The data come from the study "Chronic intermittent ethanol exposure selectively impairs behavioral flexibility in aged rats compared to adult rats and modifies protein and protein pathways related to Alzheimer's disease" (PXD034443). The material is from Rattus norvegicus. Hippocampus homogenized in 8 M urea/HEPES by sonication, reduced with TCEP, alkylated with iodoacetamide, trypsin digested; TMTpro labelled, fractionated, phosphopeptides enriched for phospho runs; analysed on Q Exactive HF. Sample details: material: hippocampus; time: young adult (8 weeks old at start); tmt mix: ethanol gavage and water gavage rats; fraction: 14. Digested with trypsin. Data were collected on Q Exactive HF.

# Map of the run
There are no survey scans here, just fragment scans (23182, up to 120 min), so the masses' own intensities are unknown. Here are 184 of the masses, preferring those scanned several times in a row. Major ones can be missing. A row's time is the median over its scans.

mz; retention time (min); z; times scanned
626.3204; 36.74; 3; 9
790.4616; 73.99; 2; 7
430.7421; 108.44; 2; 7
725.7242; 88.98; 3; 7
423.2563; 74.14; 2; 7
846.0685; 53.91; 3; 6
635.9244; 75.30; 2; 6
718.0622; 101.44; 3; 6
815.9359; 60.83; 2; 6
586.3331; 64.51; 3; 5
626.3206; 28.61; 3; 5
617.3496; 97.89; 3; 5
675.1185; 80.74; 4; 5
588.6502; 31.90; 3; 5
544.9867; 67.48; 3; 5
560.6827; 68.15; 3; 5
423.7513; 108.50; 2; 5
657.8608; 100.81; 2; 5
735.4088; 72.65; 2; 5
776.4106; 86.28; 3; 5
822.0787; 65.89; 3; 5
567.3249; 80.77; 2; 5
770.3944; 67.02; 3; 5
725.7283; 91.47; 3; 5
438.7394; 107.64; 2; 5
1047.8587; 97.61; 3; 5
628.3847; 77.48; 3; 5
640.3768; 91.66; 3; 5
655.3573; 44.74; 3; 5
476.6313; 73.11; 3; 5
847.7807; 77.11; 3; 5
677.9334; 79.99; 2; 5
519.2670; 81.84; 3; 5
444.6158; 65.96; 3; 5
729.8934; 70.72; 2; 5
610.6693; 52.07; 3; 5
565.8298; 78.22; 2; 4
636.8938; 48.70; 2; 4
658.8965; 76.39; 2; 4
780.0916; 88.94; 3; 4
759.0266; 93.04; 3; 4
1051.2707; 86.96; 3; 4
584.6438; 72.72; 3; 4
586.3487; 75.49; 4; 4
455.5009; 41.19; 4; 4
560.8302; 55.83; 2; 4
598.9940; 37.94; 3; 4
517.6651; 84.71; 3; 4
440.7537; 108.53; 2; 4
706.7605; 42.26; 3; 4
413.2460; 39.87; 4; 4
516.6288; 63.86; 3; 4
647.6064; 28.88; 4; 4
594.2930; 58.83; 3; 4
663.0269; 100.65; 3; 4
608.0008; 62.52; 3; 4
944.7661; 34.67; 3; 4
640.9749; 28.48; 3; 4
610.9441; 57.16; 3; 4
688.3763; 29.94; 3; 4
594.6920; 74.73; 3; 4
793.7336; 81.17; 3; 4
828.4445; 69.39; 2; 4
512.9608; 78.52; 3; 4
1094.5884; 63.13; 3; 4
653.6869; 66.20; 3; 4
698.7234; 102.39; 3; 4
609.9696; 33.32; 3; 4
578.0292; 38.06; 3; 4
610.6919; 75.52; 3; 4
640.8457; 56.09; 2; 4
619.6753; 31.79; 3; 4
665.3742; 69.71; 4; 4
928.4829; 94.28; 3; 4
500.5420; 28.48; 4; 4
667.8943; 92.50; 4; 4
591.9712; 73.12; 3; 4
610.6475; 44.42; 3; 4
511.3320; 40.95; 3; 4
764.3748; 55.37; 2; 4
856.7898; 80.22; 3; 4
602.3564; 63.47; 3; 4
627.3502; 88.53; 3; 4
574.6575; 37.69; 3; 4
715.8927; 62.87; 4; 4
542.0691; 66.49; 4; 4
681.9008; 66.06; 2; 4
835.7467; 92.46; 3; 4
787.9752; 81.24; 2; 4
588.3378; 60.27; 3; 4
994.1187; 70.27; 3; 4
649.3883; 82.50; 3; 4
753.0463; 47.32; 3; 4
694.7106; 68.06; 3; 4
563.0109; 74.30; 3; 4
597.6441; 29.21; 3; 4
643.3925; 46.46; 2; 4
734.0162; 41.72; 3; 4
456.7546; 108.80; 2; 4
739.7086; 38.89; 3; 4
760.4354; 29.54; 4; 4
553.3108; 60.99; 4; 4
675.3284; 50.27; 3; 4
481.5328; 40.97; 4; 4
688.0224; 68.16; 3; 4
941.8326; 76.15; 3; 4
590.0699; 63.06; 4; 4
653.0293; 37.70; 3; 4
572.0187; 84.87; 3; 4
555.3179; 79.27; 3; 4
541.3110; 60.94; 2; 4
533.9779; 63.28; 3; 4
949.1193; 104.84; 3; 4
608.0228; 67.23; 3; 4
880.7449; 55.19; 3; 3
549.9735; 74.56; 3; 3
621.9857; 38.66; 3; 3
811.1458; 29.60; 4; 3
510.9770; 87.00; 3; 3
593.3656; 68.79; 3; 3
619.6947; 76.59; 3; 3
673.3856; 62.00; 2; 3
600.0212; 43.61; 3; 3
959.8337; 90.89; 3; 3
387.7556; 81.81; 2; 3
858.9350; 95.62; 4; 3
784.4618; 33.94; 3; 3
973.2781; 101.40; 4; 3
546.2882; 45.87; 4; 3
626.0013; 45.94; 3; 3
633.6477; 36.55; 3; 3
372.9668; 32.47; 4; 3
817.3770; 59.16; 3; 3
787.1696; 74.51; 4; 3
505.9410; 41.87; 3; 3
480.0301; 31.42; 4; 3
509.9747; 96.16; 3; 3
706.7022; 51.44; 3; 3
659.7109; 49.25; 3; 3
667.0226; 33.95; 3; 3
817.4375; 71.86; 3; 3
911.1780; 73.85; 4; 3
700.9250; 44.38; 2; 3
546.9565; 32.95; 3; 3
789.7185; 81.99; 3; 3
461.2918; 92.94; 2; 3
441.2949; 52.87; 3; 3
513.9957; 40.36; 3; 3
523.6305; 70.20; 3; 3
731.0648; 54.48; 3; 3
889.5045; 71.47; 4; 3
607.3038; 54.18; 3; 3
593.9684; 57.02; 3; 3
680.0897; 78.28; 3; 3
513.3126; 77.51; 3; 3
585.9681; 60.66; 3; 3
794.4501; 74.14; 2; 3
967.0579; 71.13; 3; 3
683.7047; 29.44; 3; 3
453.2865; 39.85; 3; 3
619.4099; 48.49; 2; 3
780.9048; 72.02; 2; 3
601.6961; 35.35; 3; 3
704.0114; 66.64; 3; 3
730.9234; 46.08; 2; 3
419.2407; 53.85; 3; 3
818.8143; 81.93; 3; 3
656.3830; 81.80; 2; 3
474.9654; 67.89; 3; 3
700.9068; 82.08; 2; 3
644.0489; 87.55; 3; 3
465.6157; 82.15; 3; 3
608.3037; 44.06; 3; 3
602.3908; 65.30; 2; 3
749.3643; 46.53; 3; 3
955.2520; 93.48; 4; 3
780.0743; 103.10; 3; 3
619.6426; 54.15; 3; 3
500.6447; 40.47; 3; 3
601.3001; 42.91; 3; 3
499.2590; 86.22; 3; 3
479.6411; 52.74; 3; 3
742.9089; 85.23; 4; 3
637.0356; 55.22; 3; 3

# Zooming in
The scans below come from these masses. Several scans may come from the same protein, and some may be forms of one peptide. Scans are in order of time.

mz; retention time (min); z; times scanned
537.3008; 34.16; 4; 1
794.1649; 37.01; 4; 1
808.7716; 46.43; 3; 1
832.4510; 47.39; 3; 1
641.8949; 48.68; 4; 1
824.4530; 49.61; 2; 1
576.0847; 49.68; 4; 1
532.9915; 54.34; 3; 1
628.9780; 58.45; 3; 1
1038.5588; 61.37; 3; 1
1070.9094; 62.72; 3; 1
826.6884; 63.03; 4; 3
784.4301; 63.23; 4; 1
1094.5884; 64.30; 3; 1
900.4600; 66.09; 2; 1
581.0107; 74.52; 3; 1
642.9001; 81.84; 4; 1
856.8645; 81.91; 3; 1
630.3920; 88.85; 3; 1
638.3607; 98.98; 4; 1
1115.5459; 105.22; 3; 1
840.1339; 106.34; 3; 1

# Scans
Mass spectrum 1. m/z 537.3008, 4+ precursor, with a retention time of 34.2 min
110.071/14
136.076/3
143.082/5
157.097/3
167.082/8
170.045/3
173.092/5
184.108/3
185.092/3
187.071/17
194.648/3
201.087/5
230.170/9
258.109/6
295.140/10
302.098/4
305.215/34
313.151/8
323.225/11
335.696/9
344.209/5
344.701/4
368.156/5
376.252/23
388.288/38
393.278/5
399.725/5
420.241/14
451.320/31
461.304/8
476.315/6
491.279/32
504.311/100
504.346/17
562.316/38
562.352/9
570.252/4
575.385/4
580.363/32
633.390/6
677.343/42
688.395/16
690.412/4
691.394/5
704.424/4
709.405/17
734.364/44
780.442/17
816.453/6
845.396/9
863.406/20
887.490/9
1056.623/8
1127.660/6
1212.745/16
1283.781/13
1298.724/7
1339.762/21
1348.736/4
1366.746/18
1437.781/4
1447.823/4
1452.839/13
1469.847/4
Peak assignments: 451.320 is y(1) +K[TMTpro], 580.363 is y(2) +E, 709.405 is y(3) +E, 780.442 is y(4) +A, 1212.745 is y(5) +K[TMTpro], 1283.781 is y(6) +A, 1469.847 is y(8) +GE, 420.241 is b(1) +[TMTpro]-D, 491.279 is b(2) +A, 562.316 is b(3) +A, 677.343 is b(4) +D, 734.364 is b(5) +G, 863.406 is b(6) +E, 1366.746 is b(8) +AK[TMTpro], 1437.781 is b(9) +A, 562.352 is y(2)-H2O, 691.394 is y(3)-H2O, 633.390 is y(6)-H2O²⁺, 845.396 is b(6)-H2O, 1348.736 is b(8)-H2O, 143.082 is internal AA, 173.092 is internal EA-CO, 187.071 is internal AD, 201.087 is internal EA, 258.109 is internal AAD, 302.098 is internal DGE, 504.346 is internal AK[TMTpro], 575.385 is internal AK[TMTpro]A, 690.412 is internal GEAK[TMTpro], 704.424 is internal EAK[TMTpro]A, 305.215 is intact tag
Rank 1: [TMTpro]-DAADGEAK[TMTpro]AEEK[TMTpro] (prob. 99%)

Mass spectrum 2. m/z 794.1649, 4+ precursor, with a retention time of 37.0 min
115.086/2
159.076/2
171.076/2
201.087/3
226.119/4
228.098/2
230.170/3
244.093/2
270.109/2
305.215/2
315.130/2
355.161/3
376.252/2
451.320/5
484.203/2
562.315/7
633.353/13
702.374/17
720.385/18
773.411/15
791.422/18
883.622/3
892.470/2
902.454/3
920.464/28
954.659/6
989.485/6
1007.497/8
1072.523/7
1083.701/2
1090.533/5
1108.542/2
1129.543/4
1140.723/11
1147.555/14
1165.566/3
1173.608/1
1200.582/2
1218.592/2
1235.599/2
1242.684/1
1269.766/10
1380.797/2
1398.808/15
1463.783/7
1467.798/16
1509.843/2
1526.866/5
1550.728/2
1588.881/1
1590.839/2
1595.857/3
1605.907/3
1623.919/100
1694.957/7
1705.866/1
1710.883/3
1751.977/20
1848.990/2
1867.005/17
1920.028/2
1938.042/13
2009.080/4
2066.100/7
Peak assignments: 451.320 is y(1) +K[TMTpro], 883.622 is y(2) +K[TMTpro], 954.659 is y(3) +A, 1083.701 is y(4) +E, 1140.723 is y(5) +G, 1269.766 is y(6) +E, 1398.808 is y(7) +E, 1526.866 is y(8) +Q, 1623.919 is y(9) +P, 1694.957 is y(10) +A, 1751.977 is y(11) +G, 1867.005 is y(12) +D, 1938.042 is y(13) +A, 2009.080 is y(14) +A, 2066.100 is y(15) +G, 376.252 is b(1) +[TMTpro]-A, 562.315 is b(3) +GE, 633.353 is b(4) +A, 720.385 is b(5) +S, 791.422 is b(6) +A, 920.464 is b(7) +E, 1007.497 is b(8) +S, 1108.542 is b(9) +T, 1165.566 is b(10) +G, 1550.728 is b(15), 1380.797 is y(7)-H2O, 1509.843 is y(8)-NH3, 1605.907 is y(9)-H2O, 1848.990 is y(12)-H2O, 1920.028 is y(13)-H2O, 702.374 is b(5)-H2O, 773.411 is b(6)-H2O, 902.454 is b(7)-H2O, 989.485 is b(8)-H2O, 1090.533 is b(9)-H2O, 1147.555 is b(10)-H2O, 1218.592 is b(11)-H2O, 892.470 is a(7), 159.076 is internal AS, 201.087 is internal EA, 226.119 is internal PQ, 244.093 is internal ADG, 315.130 is internal GAAD, 355.161 is internal PQE, 484.203 is internal PQEE, 305.215 is intact tag
Rank 1: [TMTpro]-AGEASAESTGAADGAPQEEGEAK[TMTpro]K[TMTpro] (prob. 99%)

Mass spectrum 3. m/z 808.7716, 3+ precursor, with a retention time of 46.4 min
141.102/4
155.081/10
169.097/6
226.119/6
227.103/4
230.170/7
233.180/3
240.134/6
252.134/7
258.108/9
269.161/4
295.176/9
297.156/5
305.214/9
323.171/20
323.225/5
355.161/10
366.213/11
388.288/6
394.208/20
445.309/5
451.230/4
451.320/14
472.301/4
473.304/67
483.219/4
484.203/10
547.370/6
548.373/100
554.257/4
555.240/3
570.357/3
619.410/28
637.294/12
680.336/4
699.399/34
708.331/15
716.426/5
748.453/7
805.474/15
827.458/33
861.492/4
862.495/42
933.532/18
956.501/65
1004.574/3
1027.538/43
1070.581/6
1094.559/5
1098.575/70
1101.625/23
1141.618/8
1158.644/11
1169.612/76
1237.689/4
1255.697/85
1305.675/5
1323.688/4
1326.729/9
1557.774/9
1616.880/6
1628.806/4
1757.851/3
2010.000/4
Peak assignments: 451.320 is y(1) +K[TMTpro], 548.373 is y(2) +P, 619.410 is y(3) +A, 748.453 is y(4) +E, 805.474 is y(5) +G, 862.495 is y(6) +G, 933.532 is y(7) +A, 1004.574 is y(8) +A, 1101.625 is y(9) +P, 1158.644 is y(10) +G, 1255.697 is y(11) +P, 1326.729 is y(12) +A, 473.304 is b(2) +[TMTpro]-PA, 570.357 is b(3) +P, 699.399 is b(4) +E, 827.458 is b(5) +Q, 956.501 is b(6) +E, 1027.538 is b(7) +A, 1098.575 is b(8) +A, 1169.612 is b(9) +A, 1323.688 is b(11) +PG, 366.213 is y(4)-NH3²⁺, 1141.618 is y(10)-NH3, 1237.689 is y(11)-H2O, 1305.675 is b(11)-H2O, 445.309 is a(2), 1070.581 is a(8), 141.102 is internal AP-CO, 155.081 is internal PG, 169.097 is internal AP, 226.119 is internal APG, 227.103 is internal PE, 240.134 is internal AAP, 252.134 is internal PGP, 258.108 is internal EQ, 297.156 is internal AAPG, 323.171 is internal APGP, 355.161 is internal PEQ, 394.208 is internal PGPAA, 451.230 is internal PGPAAG, 483.219 is internal PAAGGE, 484.203 is internal PEQE, 555.240 is internal PEQEA, 305.214 is intact tag
Rank 1: [TMTpro]-PAPEQEAAAPGPAAGGEAPK[TMTpro] (prob. 99%)

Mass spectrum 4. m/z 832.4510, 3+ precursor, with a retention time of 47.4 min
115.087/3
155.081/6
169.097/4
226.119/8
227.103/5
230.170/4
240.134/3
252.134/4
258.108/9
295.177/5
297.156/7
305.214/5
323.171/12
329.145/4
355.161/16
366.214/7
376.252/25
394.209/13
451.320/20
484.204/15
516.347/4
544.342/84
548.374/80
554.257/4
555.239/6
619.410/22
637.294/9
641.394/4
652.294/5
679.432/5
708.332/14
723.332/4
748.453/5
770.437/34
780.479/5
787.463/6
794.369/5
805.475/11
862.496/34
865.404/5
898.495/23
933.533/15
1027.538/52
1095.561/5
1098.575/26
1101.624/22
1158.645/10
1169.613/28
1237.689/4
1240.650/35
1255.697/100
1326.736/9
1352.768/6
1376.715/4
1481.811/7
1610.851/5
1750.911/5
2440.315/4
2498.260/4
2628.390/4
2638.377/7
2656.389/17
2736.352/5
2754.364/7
Against scan 3, this peptide measures about 71.04 Da heavier. The peaks in common include that scan's y(4), y(5), y(6), y(7), y(9), y(10), y(11) and y(12). Moved by the same mass: scan 3's b(2) to 544.342 (b(3) here), b(3) to 641.394 (b(4) here), b(4) to 770.437 (b(5) here), b(5) to 898.495 (b(6) here), b(6) to 1027.538 (b(7) here).
Peak assignments: 451.320 is y(1) +K[TMTpro], 548.374 is y(2) +P, 619.410 is y(3) +A, 748.453 is y(4) +E, 805.475 is y(5) +G, 862.496 is y(6) +G, 933.533 is y(7) +A, 1101.624 is y(9) +PA, 1158.645 is y(10) +G, 1255.697 is y(11) +P, 1326.736 is y(12) +A, 376.252 is b(1) +[TMTpro]-A, 544.342 is b(3) +PA, 641.394 is b(4) +P, 770.437 is b(5) +E, 898.495 is b(6) +Q, 1027.538 is b(7) +E, 1098.575 is b(8) +A, 1169.613 is b(9) +A, 1240.650 is b(10) +A, 366.214 is y(4)-NH3²⁺, 787.463 is y(5)-H2O, 1237.689 is y(11)-H2O, 1376.715 is b(12)-H2O, 516.347 is a(3), 155.081 is internal PG, 169.097 is internal PA, 226.119 is internal APG, 227.103 is internal PE, 240.134 is internal AAP, 252.134 is internal PGP, 258.108 is internal EQ, 297.156 is internal AAPG, 323.171 is internal APGP, 329.145 is internal QEA, 355.161 is internal PEQ, 394.209 is internal PGPAA, 484.204 is internal PEQE, 555.239 is internal PEQEA, 652.294 is internal PAPEQE, 305.214 is intact tag
Rank 1: [TMTpro]-APAPEQEAAAPGPAAGGEAPK[TMTpro] (prob. 99%)

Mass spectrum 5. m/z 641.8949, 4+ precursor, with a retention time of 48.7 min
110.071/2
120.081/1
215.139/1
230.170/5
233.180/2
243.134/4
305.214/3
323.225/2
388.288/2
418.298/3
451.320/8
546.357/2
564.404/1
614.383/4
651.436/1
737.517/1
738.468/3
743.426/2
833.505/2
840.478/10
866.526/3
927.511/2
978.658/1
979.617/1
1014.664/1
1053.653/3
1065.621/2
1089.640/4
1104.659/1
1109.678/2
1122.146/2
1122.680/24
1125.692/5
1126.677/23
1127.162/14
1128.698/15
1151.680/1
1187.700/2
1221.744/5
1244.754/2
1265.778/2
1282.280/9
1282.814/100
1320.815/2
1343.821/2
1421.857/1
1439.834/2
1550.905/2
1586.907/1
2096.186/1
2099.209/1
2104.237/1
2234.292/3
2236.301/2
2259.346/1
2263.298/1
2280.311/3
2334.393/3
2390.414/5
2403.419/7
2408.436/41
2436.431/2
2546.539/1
Peak assignments: 451.320 is y(1) +K[TMTpro], 1014.664 is y(3) +MK[TMTpro], 1244.754 is y(5) +TE, 1343.821 is y(6) +V, 1586.907 is y(8) +QD, 737.517 is b(1) +[TMTpro]-K[TMTpro], 978.658 is b(3) +LQ, 1221.744 is b(5) +QD, 1320.815 is b(6) +V, 1421.857 is b(7) +T, 1550.905 is b(8) +E, 1125.692 is y(4)-H2O, 1126.677 is y(4)-NH3, 305.214 is intact tag
Rank 1: [TMTpro]-K[TMTpro]LQQDVTEMK[TMTpro]K[TMTpro] (prob. 90%)

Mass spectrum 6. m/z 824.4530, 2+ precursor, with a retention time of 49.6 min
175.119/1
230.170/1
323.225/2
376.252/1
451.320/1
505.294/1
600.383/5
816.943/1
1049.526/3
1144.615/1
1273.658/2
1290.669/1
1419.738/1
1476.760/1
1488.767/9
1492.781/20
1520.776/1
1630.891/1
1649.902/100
Peak assignments: 175.119 is y(1) +R, 600.383 is y(5), 376.252 is b(1) +[TMTpro]-A, 505.294 is b(2) +E
Rank 1: [TMTpro]-AEQQTADQLLAR (prob. 90%)

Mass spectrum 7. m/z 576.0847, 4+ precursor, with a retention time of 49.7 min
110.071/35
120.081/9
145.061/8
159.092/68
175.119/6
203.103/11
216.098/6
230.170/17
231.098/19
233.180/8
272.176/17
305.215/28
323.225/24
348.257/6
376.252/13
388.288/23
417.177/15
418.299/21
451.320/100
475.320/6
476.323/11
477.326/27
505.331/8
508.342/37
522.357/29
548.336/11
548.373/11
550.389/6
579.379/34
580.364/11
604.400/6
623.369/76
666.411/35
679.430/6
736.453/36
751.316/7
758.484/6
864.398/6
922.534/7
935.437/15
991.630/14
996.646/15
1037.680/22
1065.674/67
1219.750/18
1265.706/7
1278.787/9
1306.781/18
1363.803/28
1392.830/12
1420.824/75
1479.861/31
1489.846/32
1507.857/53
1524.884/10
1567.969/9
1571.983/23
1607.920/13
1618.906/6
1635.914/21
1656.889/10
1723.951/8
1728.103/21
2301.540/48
Peak assignments: 451.320 is y(1) +K[TMTpro], 522.357 is y(2) +A, 579.379 is y(3) +G, 666.411 is y(4) +S, 418.299 is b(1) +[TMTpro]-L, 758.484 is b(4) +PSR, 1065.674 is b(7) +PPL, 1219.750 is b(9) +PG, 1306.781 is b(10) +S, 1363.803 is b(11) +G, 1420.824 is b(12) +G, 1507.857 is b(13) +S, 1635.914 is b(14) +Q, 505.331 is y(2)-NH3, 1489.846 is b(13)-H2O, 1037.680 is a(7), 1278.787 is a(10), 1392.830 is a(12), 1479.861 is a(13), 1607.920 is a(14), 216.098 is internal SGA, 305.215 is intact tag
Rank 1: [TMTpro]-LPSRPPLPGSGGSQSGAK[TMTpro] (prob. 99%)

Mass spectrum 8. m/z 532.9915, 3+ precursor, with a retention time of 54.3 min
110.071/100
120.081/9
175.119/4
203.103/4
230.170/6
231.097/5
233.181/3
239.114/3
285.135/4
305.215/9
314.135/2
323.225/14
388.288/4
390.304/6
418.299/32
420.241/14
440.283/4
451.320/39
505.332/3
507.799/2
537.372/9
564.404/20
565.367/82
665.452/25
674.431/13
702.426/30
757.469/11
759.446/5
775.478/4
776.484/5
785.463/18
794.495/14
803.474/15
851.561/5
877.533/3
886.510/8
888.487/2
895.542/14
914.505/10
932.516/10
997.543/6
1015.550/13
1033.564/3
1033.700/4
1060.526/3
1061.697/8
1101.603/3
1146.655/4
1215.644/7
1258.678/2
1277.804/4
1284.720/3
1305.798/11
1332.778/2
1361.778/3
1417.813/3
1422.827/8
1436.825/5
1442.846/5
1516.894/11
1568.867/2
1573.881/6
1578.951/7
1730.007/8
Peak assignments: 451.320 is y(1) +K[TMTpro], 564.404 is y(2) +L, 665.452 is y(3) +T, 794.495 is y(4) +E, 895.542 is y(5) +T, 418.299 is b(1) +[TMTpro]-L, 565.367 is b(2) +F, 702.426 is b(3) +H, 803.474 is b(4) +T, 932.516 is b(5) +E, 1033.564 is b(6) +T, 1146.655 is b(7) +L, 776.484 is y(4)-H2O, 877.533 is y(5)-H2O, 507.799 is y(6)-H2O²⁺, 785.463 is b(4)-H2O, 914.505 is b(5)-H2O, 1015.550 is b(6)-H2O, 390.304 is a(1), 537.372 is a(2), 674.431 is a(3), 775.478 is a(4), 203.103 is internal TE-CO, 231.097 is internal TE, 239.114 is internal HT, 285.135 is internal FH, 110.071 is imm. H, 120.081 is imm. F, 305.215 is intact tag
Rank 1: [TMTpro]-LFHTETLK[TMTpro] (prob. 99%)

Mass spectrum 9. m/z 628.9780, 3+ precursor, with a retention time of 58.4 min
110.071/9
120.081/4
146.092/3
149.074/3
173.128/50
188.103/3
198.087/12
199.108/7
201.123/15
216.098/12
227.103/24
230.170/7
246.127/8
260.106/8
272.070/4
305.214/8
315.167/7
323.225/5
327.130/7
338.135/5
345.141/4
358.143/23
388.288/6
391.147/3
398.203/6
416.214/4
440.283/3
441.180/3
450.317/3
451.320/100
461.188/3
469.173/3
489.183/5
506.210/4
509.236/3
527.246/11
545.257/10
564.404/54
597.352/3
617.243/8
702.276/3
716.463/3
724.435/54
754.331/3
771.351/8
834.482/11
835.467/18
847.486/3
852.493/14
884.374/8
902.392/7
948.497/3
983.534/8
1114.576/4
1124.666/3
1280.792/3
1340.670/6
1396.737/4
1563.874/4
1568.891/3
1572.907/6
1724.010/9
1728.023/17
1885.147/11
Peak assignments: 451.320 is y(1) +K[TMTpro], 564.404 is y(2) +L, 724.435 is y(3) +C[Carbamidomethyl], 852.493 is y(4) +Q, 983.534 is y(5) +M, 1114.576 is y(6) +M, 1340.670 is y(8) +PE, 201.123 is b(2) +TV, 315.167 is b(3) +N, 416.214 is b(4) +T, 545.257 is b(5) +E, 771.351 is b(7) +PE, 902.392 is b(8) +M, 834.482 is y(4)-H2O, 835.467 is y(4)-NH3, 398.203 is b(4)-H2O, 527.246 is b(5)-H2O, 754.331 is b(7)-NH3, 884.374 is b(8)-H2O, 173.128 is a(2), 188.103 is internal NT-CO, 198.087 is internal NT-H2O, 199.108 is internal EP-CO, 216.098 is internal NT, 227.103 is internal EP, 260.106 is internal MQ, 327.130 is internal NTE-H2O, 345.141 is internal NTE, 358.143 is internal PEM, 391.147 is internal MMQ, 489.183 is internal PEMM, 617.243 is internal PEMMQ, 305.214 is intact tag
Rank 1: TVNTEPEMMQC[Carbamidomethyl]LK[TMTpro] (prob. 99%)

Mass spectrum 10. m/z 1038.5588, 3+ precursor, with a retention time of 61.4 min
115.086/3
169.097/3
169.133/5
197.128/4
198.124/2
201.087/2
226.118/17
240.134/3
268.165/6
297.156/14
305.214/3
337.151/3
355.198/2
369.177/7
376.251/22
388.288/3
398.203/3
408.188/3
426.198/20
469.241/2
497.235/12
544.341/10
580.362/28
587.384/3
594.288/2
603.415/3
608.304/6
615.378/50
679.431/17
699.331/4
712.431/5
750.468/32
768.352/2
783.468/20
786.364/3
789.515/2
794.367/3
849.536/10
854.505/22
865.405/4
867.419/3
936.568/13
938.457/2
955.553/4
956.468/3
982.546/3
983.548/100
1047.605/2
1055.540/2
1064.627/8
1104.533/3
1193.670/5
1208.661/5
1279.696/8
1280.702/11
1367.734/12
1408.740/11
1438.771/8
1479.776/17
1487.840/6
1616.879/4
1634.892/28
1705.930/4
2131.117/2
Peak assignments: 580.362 is y(2) +K[TMTpro]E, 679.431 is y(3) +V, 750.468 is y(4) +A, 849.536 is y(5) +V, 936.568 is y(6) +S, 1064.627 is y(7) +Q, 1193.670 is y(8) +E, 1280.702 is y(9) +S, 1367.734 is y(10) +S, 1438.771 is y(11) +A, 1634.892 is y(13) +PV, 1705.930 is y(14) +A, 2131.117 is y(18), 376.251 is b(1) +[TMTpro]-A, 544.341 is b(3) +PA, 615.378 is b(4) +A, 712.431 is b(5) +P, 783.468 is b(6) +A, 854.505 is b(7) +A, 983.548 is b(8) +E, 1208.661 is b(10) +PQ, 1279.696 is b(11) +A, 1408.740 is b(12) +E, 1479.776 is b(13) +A, 1047.605 is y(7)-NH3, 1616.879 is y(13)-H2O, 587.384 is a(4), 955.553 is a(8), 169.097 is internal PA, 169.133 is internal PV-CO, 197.128 is internal PV, 198.124 is internal PQ-CO, 201.087 is internal AE, 226.118 is internal PQ, 240.134 is internal PAA, 268.165 is internal APV, 297.156 is internal PQA, 355.198 is internal PVAS, 369.177 is internal PAAE, 426.198 is internal AEPQ, 497.235 is internal PQAEA, 594.288 is internal PAAEPQ, 603.415 is internal AVK[TMTpro], 305.214 is intact tag
Rank 1: [TMTpro]-APAAPAAEPQAEAPVASSEQSVAVK[TMTpro]E (prob. 99%)

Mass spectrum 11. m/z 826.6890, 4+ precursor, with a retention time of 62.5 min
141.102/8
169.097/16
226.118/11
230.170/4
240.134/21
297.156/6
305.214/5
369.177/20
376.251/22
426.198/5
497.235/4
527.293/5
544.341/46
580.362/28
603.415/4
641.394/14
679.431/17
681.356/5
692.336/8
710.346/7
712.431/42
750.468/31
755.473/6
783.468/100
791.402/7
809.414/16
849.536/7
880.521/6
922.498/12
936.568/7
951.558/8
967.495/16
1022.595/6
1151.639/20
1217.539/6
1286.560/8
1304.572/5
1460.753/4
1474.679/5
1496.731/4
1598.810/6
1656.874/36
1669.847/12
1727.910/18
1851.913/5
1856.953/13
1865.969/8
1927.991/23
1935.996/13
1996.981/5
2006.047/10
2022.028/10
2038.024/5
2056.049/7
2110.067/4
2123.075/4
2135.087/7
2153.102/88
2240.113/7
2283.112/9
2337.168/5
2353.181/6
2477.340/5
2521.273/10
Compared with scan 10, the neutral mass is about 190.07 Da heavier. The peaks in common include that scan's b(1), b(3), y(2), y(3), y(4), y(5) and y(6).
Peak assignments: 580.362 is y(2) +K[TMTpro]E, 679.431 is y(3) +V, 750.468 is y(4) +A, 849.536 is y(5) +V, 936.568 is y(6) +S, 1460.753 is y(11), 1656.874 is y(13) +PV, 1727.910 is y(14) +A, 1856.953 is y(15) +E, 1927.991 is y(16) +A, 2056.049 is y(17) +Q, 2153.102 is y(18) +P, 2353.181 is y(20) +AE, 2521.273 is y(22) +PA, 376.251 is b(1) +[TMTpro]-A, 544.341 is b(3) +PA, 641.394 is b(4) +P, 712.431 is b(5) +A, 783.468 is b(6) +A, 880.521 is b(7) +P, 951.558 is b(8) +A, 1022.595 is b(9) +A, 1151.639 is b(10) +E, 2240.113 is b(21), 2038.024 is y(17)-H2O, 2135.087 is y(18)-H2O, 755.473 is a(6), 141.102 is internal PA-CO, 169.097 is internal PA, 226.118 is internal PQ, 240.134 is internal APA, 297.156 is internal PQA, 369.177 is internal PAAE, 426.198 is internal AEPQ, 497.235 is internal PQAEA, 603.415 is internal AVK[TMTpro], 305.214 is intact tag
Rank 1: [TMTpro]-APAPAAPAAEPQAEAPVASSEQSVAVK[TMTpro]E + a sodium ion in place of a proton (+21.982 Da) (site open) (prob. 90%)

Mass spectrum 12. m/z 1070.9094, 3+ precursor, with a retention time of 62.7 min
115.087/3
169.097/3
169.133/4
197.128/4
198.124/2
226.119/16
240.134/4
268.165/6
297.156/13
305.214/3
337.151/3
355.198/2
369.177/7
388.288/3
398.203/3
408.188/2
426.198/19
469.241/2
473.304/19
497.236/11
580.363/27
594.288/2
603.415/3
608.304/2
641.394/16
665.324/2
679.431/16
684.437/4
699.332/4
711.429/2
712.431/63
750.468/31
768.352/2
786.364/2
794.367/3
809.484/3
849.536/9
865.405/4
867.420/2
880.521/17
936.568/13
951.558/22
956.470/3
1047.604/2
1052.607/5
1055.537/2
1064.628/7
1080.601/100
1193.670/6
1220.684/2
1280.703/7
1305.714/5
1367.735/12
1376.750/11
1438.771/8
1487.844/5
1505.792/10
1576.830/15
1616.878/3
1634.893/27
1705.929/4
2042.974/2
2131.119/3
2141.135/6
Compared with scan 10, the neutral mass is about 97.05 Da heavier. Shared peaks include that scan's y(7), y(8), y(9), y(10), y(11), y(13), y(14) and y(18). Moved by the same mass: scan 10's b(1) to 473.304 (b(2) here), b(3) to 641.394 (b(4) here), b(4) to 712.431 (b(5) here), b(5) to 809.484 (b(6) here), b(6) to 880.521 (b(7) here).
Peak assignments: 580.363 is y(2) +K[TMTpro]E, 679.431 is y(3) +V, 750.468 is y(4) +A, 849.536 is y(5) +V, 936.568 is y(6) +S, 1064.628 is y(7) +Q, 1193.670 is y(8) +E, 1280.703 is y(9) +S, 1367.735 is y(10) +S, 1438.771 is y(11) +A, 1634.893 is y(13) +PV, 1705.929 is y(14) +A, 2131.119 is y(18), 473.304 is b(2) +[TMTpro]-PA, 641.394 is b(4) +PA, 712.431 is b(5) +A, 809.484 is b(6) +P, 880.521 is b(7) +A, 951.558 is b(8) +A, 1080.601 is b(9) +E, 1305.714 is b(11) +PQ, 1376.750 is b(12) +A, 1505.792 is b(13) +E, 1576.830 is b(14) +A, 1047.604 is y(7)-NH3, 1616.878 is y(13)-H2O, 684.437 is a(5), 1052.607 is a(9), 169.097 is internal AP, 169.133 is internal PV-CO, 197.128 is internal PV, 198.124 is internal PQ-CO, 226.119 is internal PQ, 240.134 is internal APA, 268.165 is internal APV, 297.156 is internal PQA, 355.198 is internal PVAS, 369.177 is internal PAAE, 426.198 is internal AEPQ, 497.236 is internal PQAEA, 594.288 is internal PAAEPQ, 603.415 is internal AVK[TMTpro], 305.214 is intact tag
Rank 1: [TMTpro]-PAPAAPAAEPQAEAPVASSEQSVAVK[TMTpro]E (prob. 99%)

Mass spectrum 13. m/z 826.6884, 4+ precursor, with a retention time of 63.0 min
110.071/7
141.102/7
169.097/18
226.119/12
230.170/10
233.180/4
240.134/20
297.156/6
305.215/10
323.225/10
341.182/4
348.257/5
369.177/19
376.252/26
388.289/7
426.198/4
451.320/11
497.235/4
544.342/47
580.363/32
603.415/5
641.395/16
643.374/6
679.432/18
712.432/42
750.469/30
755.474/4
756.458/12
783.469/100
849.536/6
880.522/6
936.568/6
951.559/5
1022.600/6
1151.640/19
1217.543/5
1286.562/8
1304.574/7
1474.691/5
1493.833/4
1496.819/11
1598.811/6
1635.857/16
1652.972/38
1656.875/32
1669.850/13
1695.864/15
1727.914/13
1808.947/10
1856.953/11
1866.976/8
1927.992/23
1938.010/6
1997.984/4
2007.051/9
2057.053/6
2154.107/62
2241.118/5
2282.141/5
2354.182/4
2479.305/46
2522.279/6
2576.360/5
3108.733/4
The same precursor as scan 11. Recurring here: that scan's y(3), y(4), y(5), y(6), y(13), y(14), y(15) and y(16).
Peak assignments: 580.363 is y(2) +K[TMTpro]E, 679.432 is y(3) +V, 750.469 is y(4) +A, 849.536 is y(5) +V, 936.568 is y(6) +S, 1656.875 is y(13), 1727.914 is y(14) +A, 1856.953 is y(15) +E, 1927.992 is y(16) +A, 2282.141 is y(19) +EPQ, 376.252 is b(1) +[TMTpro]-A, 544.342 is b(3) +PA, 641.395 is b(4) +P, 712.432 is b(5) +A, 783.469 is b(6) +A, 880.522 is b(7) +P, 951.559 is b(8) +A, 1022.600 is b(9) +A, 1151.640 is b(10) +E, 348.257 is a(1), 755.474 is a(6), 141.102 is internal PA-CO, 169.097 is internal PA, 226.119 is internal PQ, 240.134 is internal APA, 297.156 is internal PQA, 369.177 is internal PAAE, 426.198 is internal AEPQ, 497.235 is internal PQAEA, 603.415 is internal AVK[TMTpro], 305.215 is intact tag
Rank 1: [TMTpro]-APAPAAPAAEPQAEAPVASSEQSVAVK[TMTpro]E, carrying a sodium ion in place of a proton (+21.982 Da) at an undetermined site (prob. 90%)

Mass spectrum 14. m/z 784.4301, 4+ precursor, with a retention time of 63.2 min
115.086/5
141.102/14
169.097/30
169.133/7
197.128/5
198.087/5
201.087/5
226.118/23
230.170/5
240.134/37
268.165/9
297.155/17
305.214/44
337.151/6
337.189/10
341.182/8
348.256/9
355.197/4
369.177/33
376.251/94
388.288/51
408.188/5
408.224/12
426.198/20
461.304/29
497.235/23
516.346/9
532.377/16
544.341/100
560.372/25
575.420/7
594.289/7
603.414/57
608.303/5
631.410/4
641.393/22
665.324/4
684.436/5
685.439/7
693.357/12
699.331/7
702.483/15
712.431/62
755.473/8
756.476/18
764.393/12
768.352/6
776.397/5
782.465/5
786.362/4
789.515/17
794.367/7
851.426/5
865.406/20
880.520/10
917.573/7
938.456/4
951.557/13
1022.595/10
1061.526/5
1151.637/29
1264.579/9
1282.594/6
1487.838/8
Peak assignments: none made
Rank 1: unassigned

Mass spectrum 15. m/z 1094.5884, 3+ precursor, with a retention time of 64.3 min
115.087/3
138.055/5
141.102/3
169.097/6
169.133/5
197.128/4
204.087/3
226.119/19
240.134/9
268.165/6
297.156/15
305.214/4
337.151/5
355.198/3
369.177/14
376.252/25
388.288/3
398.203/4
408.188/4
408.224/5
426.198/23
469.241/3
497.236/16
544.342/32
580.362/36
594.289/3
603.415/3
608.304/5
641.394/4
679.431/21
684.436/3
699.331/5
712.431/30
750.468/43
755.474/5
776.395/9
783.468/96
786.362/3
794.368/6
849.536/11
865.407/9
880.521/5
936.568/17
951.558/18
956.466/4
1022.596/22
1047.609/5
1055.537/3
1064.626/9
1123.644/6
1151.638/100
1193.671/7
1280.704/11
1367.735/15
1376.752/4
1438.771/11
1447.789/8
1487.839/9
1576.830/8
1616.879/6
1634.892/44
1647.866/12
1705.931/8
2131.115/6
Against scan 13, this peptide measures about 21.98 Da lighter. Recurring here: that scan's b(8), b(9), b(10), y(2), y(3), y(4), y(5) and y(6). Shifted by that mass: scan 13's y(13) to 1634.892, y(14) to 1705.931.
Peak assignments: 580.362 is y(2) +K[TMTpro]E, 679.431 is y(3) +V, 750.468 is y(4) +A, 849.536 is y(5) +V, 936.568 is y(6) +S, 1064.626 is y(7) +Q, 1193.671 is y(8) +E, 1280.704 is y(9) +S, 1367.735 is y(10) +S, 1438.771 is y(11) +A, 1634.892 is y(13) +PV, 1705.931 is y(14) +A, 2131.115 is y(18), 376.252 is b(1) +[TMTpro]-A, 544.342 is b(3) +PA, 641.394 is b(4) +P, 712.431 is b(5) +A, 783.468 is b(6) +A, 880.521 is b(7) +P, 951.558 is b(8) +A, 1022.596 is b(9) +A, 1151.638 is b(10) +E, 1376.752 is b(12) +PQ, 1447.789 is b(13) +A, 1576.830 is b(14) +E, 1647.866 is b(15) +A, 1047.609 is y(7)-NH3, 1616.879 is y(13)-H2O, 684.436 is a(5), 755.474 is a(6), 1123.644 is a(10), 141.102 is internal PA-CO, 169.097 is internal PA, 169.133 is internal PV-CO, 197.128 is internal PV, 226.119 is internal PQ, 240.134 is internal APA, 268.165 is internal APV, 297.156 is internal PQA, 355.198 is internal PVAS, 369.177 is internal PAAE, 408.224 is internal PAPAA, 426.198 is internal AEPQ, 497.236 is internal PQAEA, 594.289 is internal PAAEPQ, 603.415 is internal AVK[TMTpro], 305.214 is intact tag
Rank 1: [TMTpro]-APAPAAPAAEPQAEAPVASSEQSVAVK[TMTpro]E (prob. 99%)

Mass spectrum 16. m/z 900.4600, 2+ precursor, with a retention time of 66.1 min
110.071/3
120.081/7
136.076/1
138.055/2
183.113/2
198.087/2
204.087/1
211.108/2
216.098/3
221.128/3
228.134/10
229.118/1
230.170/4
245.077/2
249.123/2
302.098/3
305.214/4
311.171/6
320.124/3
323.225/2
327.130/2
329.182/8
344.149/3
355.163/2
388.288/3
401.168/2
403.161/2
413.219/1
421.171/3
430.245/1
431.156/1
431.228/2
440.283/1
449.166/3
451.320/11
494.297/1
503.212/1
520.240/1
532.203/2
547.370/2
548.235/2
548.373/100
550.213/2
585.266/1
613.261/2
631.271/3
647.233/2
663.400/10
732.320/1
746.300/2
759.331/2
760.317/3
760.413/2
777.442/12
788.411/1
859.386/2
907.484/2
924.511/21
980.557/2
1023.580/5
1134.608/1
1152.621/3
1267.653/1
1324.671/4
Peak assignments: 451.320 is y(1) +K[TMTpro], 548.373 is y(2) +P, 663.400 is y(3) +D, 777.442 is y(4) +N, 924.511 is y(5) +F, 1023.580 is y(6) +V, 1152.621 is y(7) +E, 1267.653 is y(8) +D, 1324.671 is y(9) +G, 228.134 is b(2) +LN, 329.182 is b(3) +T, 760.413 is y(4)-NH3, 907.484 is y(5)-NH3, 1134.608 is y(7)-H2O, 211.108 is b(2)-NH3, 311.171 is b(3)-H2O, 631.271 is b(6)-NH3, 759.331 is b(7)-H2O, 760.317 is b(7)-NH3, 859.386 is b(8)-NH3, 198.087 is internal NT-H2O, 216.098 is internal NT, 221.128 is internal TF-CO, 229.118 is internal EV, 245.077 is internal DE, 249.123 is internal TF, 302.098 is internal GDE, 320.124 is internal FGD, 327.130 is internal NDP, 401.168 is internal GDEV, 421.171 is internal TFGD, 449.166 is internal FGDE, 120.081 is imm. F, 305.214 is intact tag
Rank 1: LNTFGDEVFNDPK[TMTpro] (prob. 99%)

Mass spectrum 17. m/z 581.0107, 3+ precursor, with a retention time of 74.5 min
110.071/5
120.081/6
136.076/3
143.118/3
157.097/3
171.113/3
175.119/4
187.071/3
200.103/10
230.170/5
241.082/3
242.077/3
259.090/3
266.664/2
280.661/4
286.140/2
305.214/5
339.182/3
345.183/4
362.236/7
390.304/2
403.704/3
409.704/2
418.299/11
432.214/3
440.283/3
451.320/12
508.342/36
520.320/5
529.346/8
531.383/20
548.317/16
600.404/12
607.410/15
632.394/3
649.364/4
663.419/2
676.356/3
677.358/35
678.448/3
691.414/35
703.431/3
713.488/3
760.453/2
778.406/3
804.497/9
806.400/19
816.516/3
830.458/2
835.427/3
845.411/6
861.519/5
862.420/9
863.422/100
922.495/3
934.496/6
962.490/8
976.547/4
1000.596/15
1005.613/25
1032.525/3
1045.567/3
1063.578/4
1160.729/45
Peak assignments: 451.320 is y(1) +K[TMTpro], 508.342 is y(2) +G, 607.410 is y(3) +V, 678.448 is y(4) +A, 418.299 is b(1) +[TMTpro]-I, 531.383 is b(2) +I, 691.414 is b(3) +C[Carbamidomethyl], 804.497 is b(4) +L, 861.519 is b(5) +G, 976.547 is b(6) +D, 1063.578 is b(7) +S, 1045.567 is b(7)-H2O, 390.304 is a(1), 663.419 is a(3), 286.140 is internal LGD, 305.214 is intact tag
Rank 1: [TMTpro]-IIC[Carbamidomethyl]LGDSAVGK[TMTpro] (prob. 99%)
Probably co-isolated: [TMTpro]-VLDALVAR [z=2] - 175.119 is y(1), 529.346 is y(5), 632.394 is b(3), 703.431 is b(4), 816.516 is b(5)

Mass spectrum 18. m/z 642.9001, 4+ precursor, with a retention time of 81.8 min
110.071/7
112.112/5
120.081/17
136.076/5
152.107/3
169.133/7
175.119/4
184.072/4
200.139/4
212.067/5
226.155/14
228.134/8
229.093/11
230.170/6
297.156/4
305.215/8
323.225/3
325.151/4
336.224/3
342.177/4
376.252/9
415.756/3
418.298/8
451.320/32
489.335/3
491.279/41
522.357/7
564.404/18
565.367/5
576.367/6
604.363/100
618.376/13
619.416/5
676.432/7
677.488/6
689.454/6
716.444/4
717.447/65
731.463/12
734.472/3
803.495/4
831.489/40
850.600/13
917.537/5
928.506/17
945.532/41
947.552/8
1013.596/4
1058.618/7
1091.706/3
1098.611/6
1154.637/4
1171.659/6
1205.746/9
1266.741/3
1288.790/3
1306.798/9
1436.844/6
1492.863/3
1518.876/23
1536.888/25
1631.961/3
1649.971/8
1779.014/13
Peak assignments: 451.320 is y(1) +K[TMTpro], 564.404 is y(2) +L, 677.488 is y(3) +L, 418.298 is b(1) +[TMTpro]-I, 850.600 is b(2) +K[TMTpro], 1091.706 is b(5) +PSG, 1205.746 is b(6) +N, 1306.798 is b(7) +T, 1536.888 is b(9) +ET, 1649.971 is b(10) +L, 1779.014 is b(11) +E, 1288.790 is b(7)-H2O, 1518.876 is b(9)-H2O, 1631.961 is b(10)-H2O, 305.215 is intact tag
Rank 1: [TMTpro]-IK[TMTpro]PSGNTETLELLLK[TMTpro] (prob. 99%)

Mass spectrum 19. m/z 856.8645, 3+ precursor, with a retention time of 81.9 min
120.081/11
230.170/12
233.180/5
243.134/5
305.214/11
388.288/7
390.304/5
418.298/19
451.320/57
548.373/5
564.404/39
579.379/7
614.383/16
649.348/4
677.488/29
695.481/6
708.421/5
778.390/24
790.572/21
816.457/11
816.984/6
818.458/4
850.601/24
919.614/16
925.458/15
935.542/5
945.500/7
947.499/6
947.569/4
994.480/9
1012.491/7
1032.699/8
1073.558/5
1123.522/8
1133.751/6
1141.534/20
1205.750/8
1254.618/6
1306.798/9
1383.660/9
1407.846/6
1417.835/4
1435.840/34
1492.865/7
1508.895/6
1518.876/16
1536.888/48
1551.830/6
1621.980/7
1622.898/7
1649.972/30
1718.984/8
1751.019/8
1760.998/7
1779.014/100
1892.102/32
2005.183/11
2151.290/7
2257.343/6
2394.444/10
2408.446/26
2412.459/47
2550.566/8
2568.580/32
The same neutral mass as scan 18, at another charge and at about the same time. Recurring here: scan 18's b(6), b(7), b(9), b(10), b(11), y(1), y(2) and y(3).
Peak assignments: 451.320 is y(1) +K[TMTpro], 564.404 is y(2) +L, 677.488 is y(3) +L, 790.572 is y(4) +L, 919.614 is y(5) +E, 1032.699 is y(6) +L, 1133.751 is y(7) +T, 1718.984 is y(13), 2151.290 is y(14) +K[TMTpro], 418.298 is b(1) +[TMTpro]-I, 850.601 is b(2) +K[TMTpro], 1205.750 is b(6), 1306.798 is b(7) +T, 1435.840 is b(8) +E, 1536.888 is b(9) +T, 1649.972 is b(10) +L, 1779.014 is b(11) +E, 1892.102 is b(12) +L, 2005.183 is b(13) +L, 1417.835 is b(8)-H2O, 1518.876 is b(9)-H2O, 816.984 is b(10)-NH3²⁺, 1760.998 is b(11)-H2O, 390.304 is a(1), 1407.846 is a(8), 1508.895 is a(9), 1621.980 is a(10), 1751.019 is a(11), 2568.580 is parent, 243.134 is internal LE, 305.214 is intact tag
Rank 1: [TMTpro]-IK[TMTpro]PSGNTETLELLLK[TMTpro] (prob. 99%)

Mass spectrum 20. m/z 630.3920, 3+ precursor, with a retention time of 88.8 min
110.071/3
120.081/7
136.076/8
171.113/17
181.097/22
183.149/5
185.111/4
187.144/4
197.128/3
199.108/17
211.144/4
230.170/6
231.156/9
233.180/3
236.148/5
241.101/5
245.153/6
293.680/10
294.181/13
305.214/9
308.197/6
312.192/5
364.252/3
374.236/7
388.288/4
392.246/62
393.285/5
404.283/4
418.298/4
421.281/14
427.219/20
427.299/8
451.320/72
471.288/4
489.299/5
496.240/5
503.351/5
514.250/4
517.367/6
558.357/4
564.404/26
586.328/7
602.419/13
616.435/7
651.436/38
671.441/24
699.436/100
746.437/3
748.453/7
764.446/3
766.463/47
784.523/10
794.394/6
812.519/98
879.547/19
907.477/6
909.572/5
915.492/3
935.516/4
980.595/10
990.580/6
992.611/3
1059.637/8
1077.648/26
Peak assignments: 451.320 is y(1) +K[TMTpro], 564.404 is y(2) +L, 651.436 is y(3) +S, 766.463 is y(4) +D, 879.547 is y(5) +L, 980.595 is y(6) +T, 1077.648 is y(7) +P, 392.246 is b(1) +[TMTpro]-S, 489.299 is b(2) +P, 699.436 is b(4) +PI, 812.519 is b(5) +L, 909.572 is b(6) +P, 748.453 is y(4)-H2O, 1059.637 is y(7)-H2O, 471.288 is b(2)-H2O, 992.611 is b(7)-H2O, 364.252 is a(1), 558.357 is a(3), 671.441 is a(4), 784.523 is a(5), 171.113 is internal PT-CO, 181.097 is internal PT-H2O, 183.149 is internal PI-CO, 199.108 is internal PT, 211.144 is internal PI, 294.181 is internal LPT-H2O, 308.197 is internal PPI, 312.192 is internal LPT, 421.281 is internal PPIL, 427.219 is internal PTLD, 514.250 is internal PTLDS, 305.214 is intact tag
Rank 1: [TMTpro]-SPPILPTLDSLK[TMTpro] (prob. 99%)

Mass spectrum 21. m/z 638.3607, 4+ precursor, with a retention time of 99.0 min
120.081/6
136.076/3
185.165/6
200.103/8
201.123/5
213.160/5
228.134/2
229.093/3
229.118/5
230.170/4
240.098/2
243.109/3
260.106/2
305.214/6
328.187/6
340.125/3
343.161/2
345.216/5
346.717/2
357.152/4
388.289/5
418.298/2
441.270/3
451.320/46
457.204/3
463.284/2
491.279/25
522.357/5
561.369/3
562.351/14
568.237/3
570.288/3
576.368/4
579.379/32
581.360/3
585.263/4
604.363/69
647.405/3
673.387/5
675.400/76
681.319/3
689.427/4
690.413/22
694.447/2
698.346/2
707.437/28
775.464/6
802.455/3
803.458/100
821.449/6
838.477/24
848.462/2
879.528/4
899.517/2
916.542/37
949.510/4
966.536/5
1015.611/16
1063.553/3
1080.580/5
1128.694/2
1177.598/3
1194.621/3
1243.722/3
Peak assignments: 451.320 is y(1) +K[TMTpro], 579.379 is y(2) +Q, 707.437 is y(3) +Q, 838.477 is y(4) +M, 966.536 is y(5) +Q, 1080.580 is y(6) +N, 1194.621 is y(7) +N, 491.279 is b(2) +[TMTpro]-GE, 604.363 is b(3) +L, 675.400 is b(4) +A, 803.458 is b(5) +Q, 916.542 is b(6) +L, 1015.611 is b(7) +V, 1128.694 is b(8) +I, 1243.722 is b(9) +D, 561.369 is y(2)-H2O, 562.351 is y(2)-NH3, 689.427 is y(3)-H2O, 690.413 is y(3)-NH3, 821.449 is y(4)-NH3, 949.510 is y(5)-NH3, 1063.553 is y(6)-NH3, 1177.598 is y(7)-NH3, 899.517 is b(6)-NH3, 463.284 is a(2), 576.368 is a(3), 647.405 is a(4), 775.464 is a(5), 185.165 is internal LV-CO, 200.103 is internal AQ, 201.123 is internal ID-CO, 213.160 is internal LV, 228.134 is internal LN, 229.093 is internal NN, 229.118 is internal ID, 243.109 is internal NQ, 260.106 is internal QM, 328.187 is internal VID, 343.161 is internal DLN, 357.152 is internal NNQ, 441.270 is internal LVID, 457.204 is internal DLNN, 305.214 is intact tag
Rank 1: [TMTpro]-GELAQLVIDLNNQMQQK[TMTpro] (prob. 99%)

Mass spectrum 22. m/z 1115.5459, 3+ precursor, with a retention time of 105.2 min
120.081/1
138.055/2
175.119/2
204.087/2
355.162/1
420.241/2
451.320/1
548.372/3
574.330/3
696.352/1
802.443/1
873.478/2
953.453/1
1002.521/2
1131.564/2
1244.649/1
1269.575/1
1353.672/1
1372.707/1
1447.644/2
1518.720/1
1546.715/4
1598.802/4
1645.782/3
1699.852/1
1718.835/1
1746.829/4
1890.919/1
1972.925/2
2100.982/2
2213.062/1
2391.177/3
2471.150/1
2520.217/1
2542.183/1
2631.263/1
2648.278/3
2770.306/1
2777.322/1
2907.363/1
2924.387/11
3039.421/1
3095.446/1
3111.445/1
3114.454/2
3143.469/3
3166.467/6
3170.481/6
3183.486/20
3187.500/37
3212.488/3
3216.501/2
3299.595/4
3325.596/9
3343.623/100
Peak assignments: none made
Rank 1: no reliable match

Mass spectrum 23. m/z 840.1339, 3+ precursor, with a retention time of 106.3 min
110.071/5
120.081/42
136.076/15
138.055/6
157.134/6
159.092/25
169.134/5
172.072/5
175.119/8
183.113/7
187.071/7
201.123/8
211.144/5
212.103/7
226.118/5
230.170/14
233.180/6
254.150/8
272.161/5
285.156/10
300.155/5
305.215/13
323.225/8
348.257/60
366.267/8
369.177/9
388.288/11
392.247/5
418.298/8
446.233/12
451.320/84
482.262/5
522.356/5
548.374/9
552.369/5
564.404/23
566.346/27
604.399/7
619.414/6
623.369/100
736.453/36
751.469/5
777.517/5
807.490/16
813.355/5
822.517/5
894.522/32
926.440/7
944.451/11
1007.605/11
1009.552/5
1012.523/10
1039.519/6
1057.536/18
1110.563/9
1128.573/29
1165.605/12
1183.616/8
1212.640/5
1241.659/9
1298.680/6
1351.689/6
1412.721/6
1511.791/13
Peak assignments: 451.320 is y(1) +K[TMTpro], 566.346 is y(2) +D, 623.369 is y(3) +G, 736.453 is y(4) +L, 807.490 is y(5) +A, 894.522 is y(6) +S, 1007.605 is y(7) +I, 187.071 is b(2) +EG, 300.155 is b(3) +I, 944.451 is b(9), 1057.536 is b(10) +L, 1128.573 is b(11) +A, 1241.659 is b(12) +L, 1298.680 is b(13) +G, 1412.721 is b(14) +N, 1511.791 is b(15) +V, 369.177 is b(4)-H2O, 482.262 is b(5)-H2O, 813.355 is b(8)-H2O, 926.440 is b(9)-H2O, 1039.519 is b(10)-H2O, 1110.563 is b(11)-H2O, 272.161 is a(3), 172.072 is internal GN, 183.113 is internal IS-H2O, 201.123 is internal IS, 285.156 is internal LGN, 305.215 is intact tag
Rank 1: EGISINC[Carbamidomethyl]GLLALGNVISALGDK[TMTpro] (prob. 99%)

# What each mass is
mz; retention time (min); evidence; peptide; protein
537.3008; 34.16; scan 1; [TMTpro]-DAADGEAK[TMTpro]AEEK[TMTpro]; Basp1
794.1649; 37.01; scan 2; [TMTpro]-AGEASAESTGAADGAPQEEGEAK[TMTpro]K[TMTpro]; Basp1
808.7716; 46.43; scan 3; [TMTpro]-PAPEQEAAAPGPAAGGEAPK[TMTpro]; Basp1
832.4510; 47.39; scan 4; [TMTpro]-APAPEQEAAAPGPAAGGEAPK[TMTpro]; Basp1
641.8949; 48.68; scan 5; [TMTpro]-K[TMTpro]LQQDVTEMK[TMTpro]K[TMTpro]; Kif21a
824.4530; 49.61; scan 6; [TMTpro]-AEQQTADQLLAR; Lamc1
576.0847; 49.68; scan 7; [TMTpro]-LPSRPPLPGSGGSQSGAK[TMTpro]; Ppme1
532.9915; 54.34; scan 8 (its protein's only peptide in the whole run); [TMTpro]-LFHTETLK[TMTpro]; Arhgef10 (rests on one peptide)
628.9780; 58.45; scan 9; TVNTEPEMMQC[Carbamidomethyl]LK[TMTpro]; Kif21a
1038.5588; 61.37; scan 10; [TMTpro]-APAAPAAEPQAEAPVASSEQSVAVK[TMTpro]E; Basp1
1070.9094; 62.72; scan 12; [TMTpro]-PAPAAPAAEPQAEAPVASSEQSVAVK[TMTpro]E; Basp1
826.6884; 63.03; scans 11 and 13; [TMTpro]-APAPAAPAAEPQAEAPVASSEQSVAVK[TMTpro]E and a sodium ion in place of a proton (+21.982 Da), position not fixed by the fragments; Basp1
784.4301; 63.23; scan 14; unknown; -
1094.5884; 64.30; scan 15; [TMTpro]-APAPAAPAAEPQAEAPVASSEQSVAVK[TMTpro]E; Basp1
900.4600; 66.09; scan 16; LNTFGDEVFNDPK[TMTpro]; Lamc1
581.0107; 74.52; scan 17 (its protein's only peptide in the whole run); [TMTpro]-IIC[Carbamidomethyl]LGDSAVGK[TMTpro]; Rabl2 (rests on one peptide)
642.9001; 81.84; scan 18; [TMTpro]-IK[TMTpro]PSGNTETLELLLK[TMTpro]; Mtpap
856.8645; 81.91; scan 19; [TMTpro]-IK[TMTpro]PSGNTETLELLLK[TMTpro]; Mtpap
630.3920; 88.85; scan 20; [TMTpro]-SPPILPTLDSLK[TMTpro]; Mtpap
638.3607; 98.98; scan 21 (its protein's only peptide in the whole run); [TMTpro]-GELAQLVIDLNNQMQQK[TMTpro]; Atg16l1 (rests on one peptide)
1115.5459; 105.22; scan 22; unknown; -
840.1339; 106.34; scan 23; EGISINC[Carbamidomethyl]GLLALGNVISALGDK[TMTpro]; Kif21a

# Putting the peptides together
- Scans 1, 2, 3, 4, 10, 11, 12, 13 and 15: 7 peptides of Brain acid soluble protein 1 (Basp1, Q05175). These scans cover residues 61-72, 102-146 and 193-220 of its 220 residues.
- Scans 5, 9 and 23: 3 peptides of Kinesin family member 21A (Kif21a, D4A1V5). These scans cover residues 194-206, 293-314 and 760-770 of its 1616 residues.
- Scans 6 and 16: 2 peptides of Laminin subunit gamma-1 (Lamc1, F1MAA7). These scans cover residues 254-266 and 1328-1339 of its 1607 residues.
- Scans 18, 19 and 20: 2 peptides of Mitochondrial poly(A) polymerase (Mtpap, D3ZPN5). These scans cover residues 413-424 and 449-463 of its 602 residues.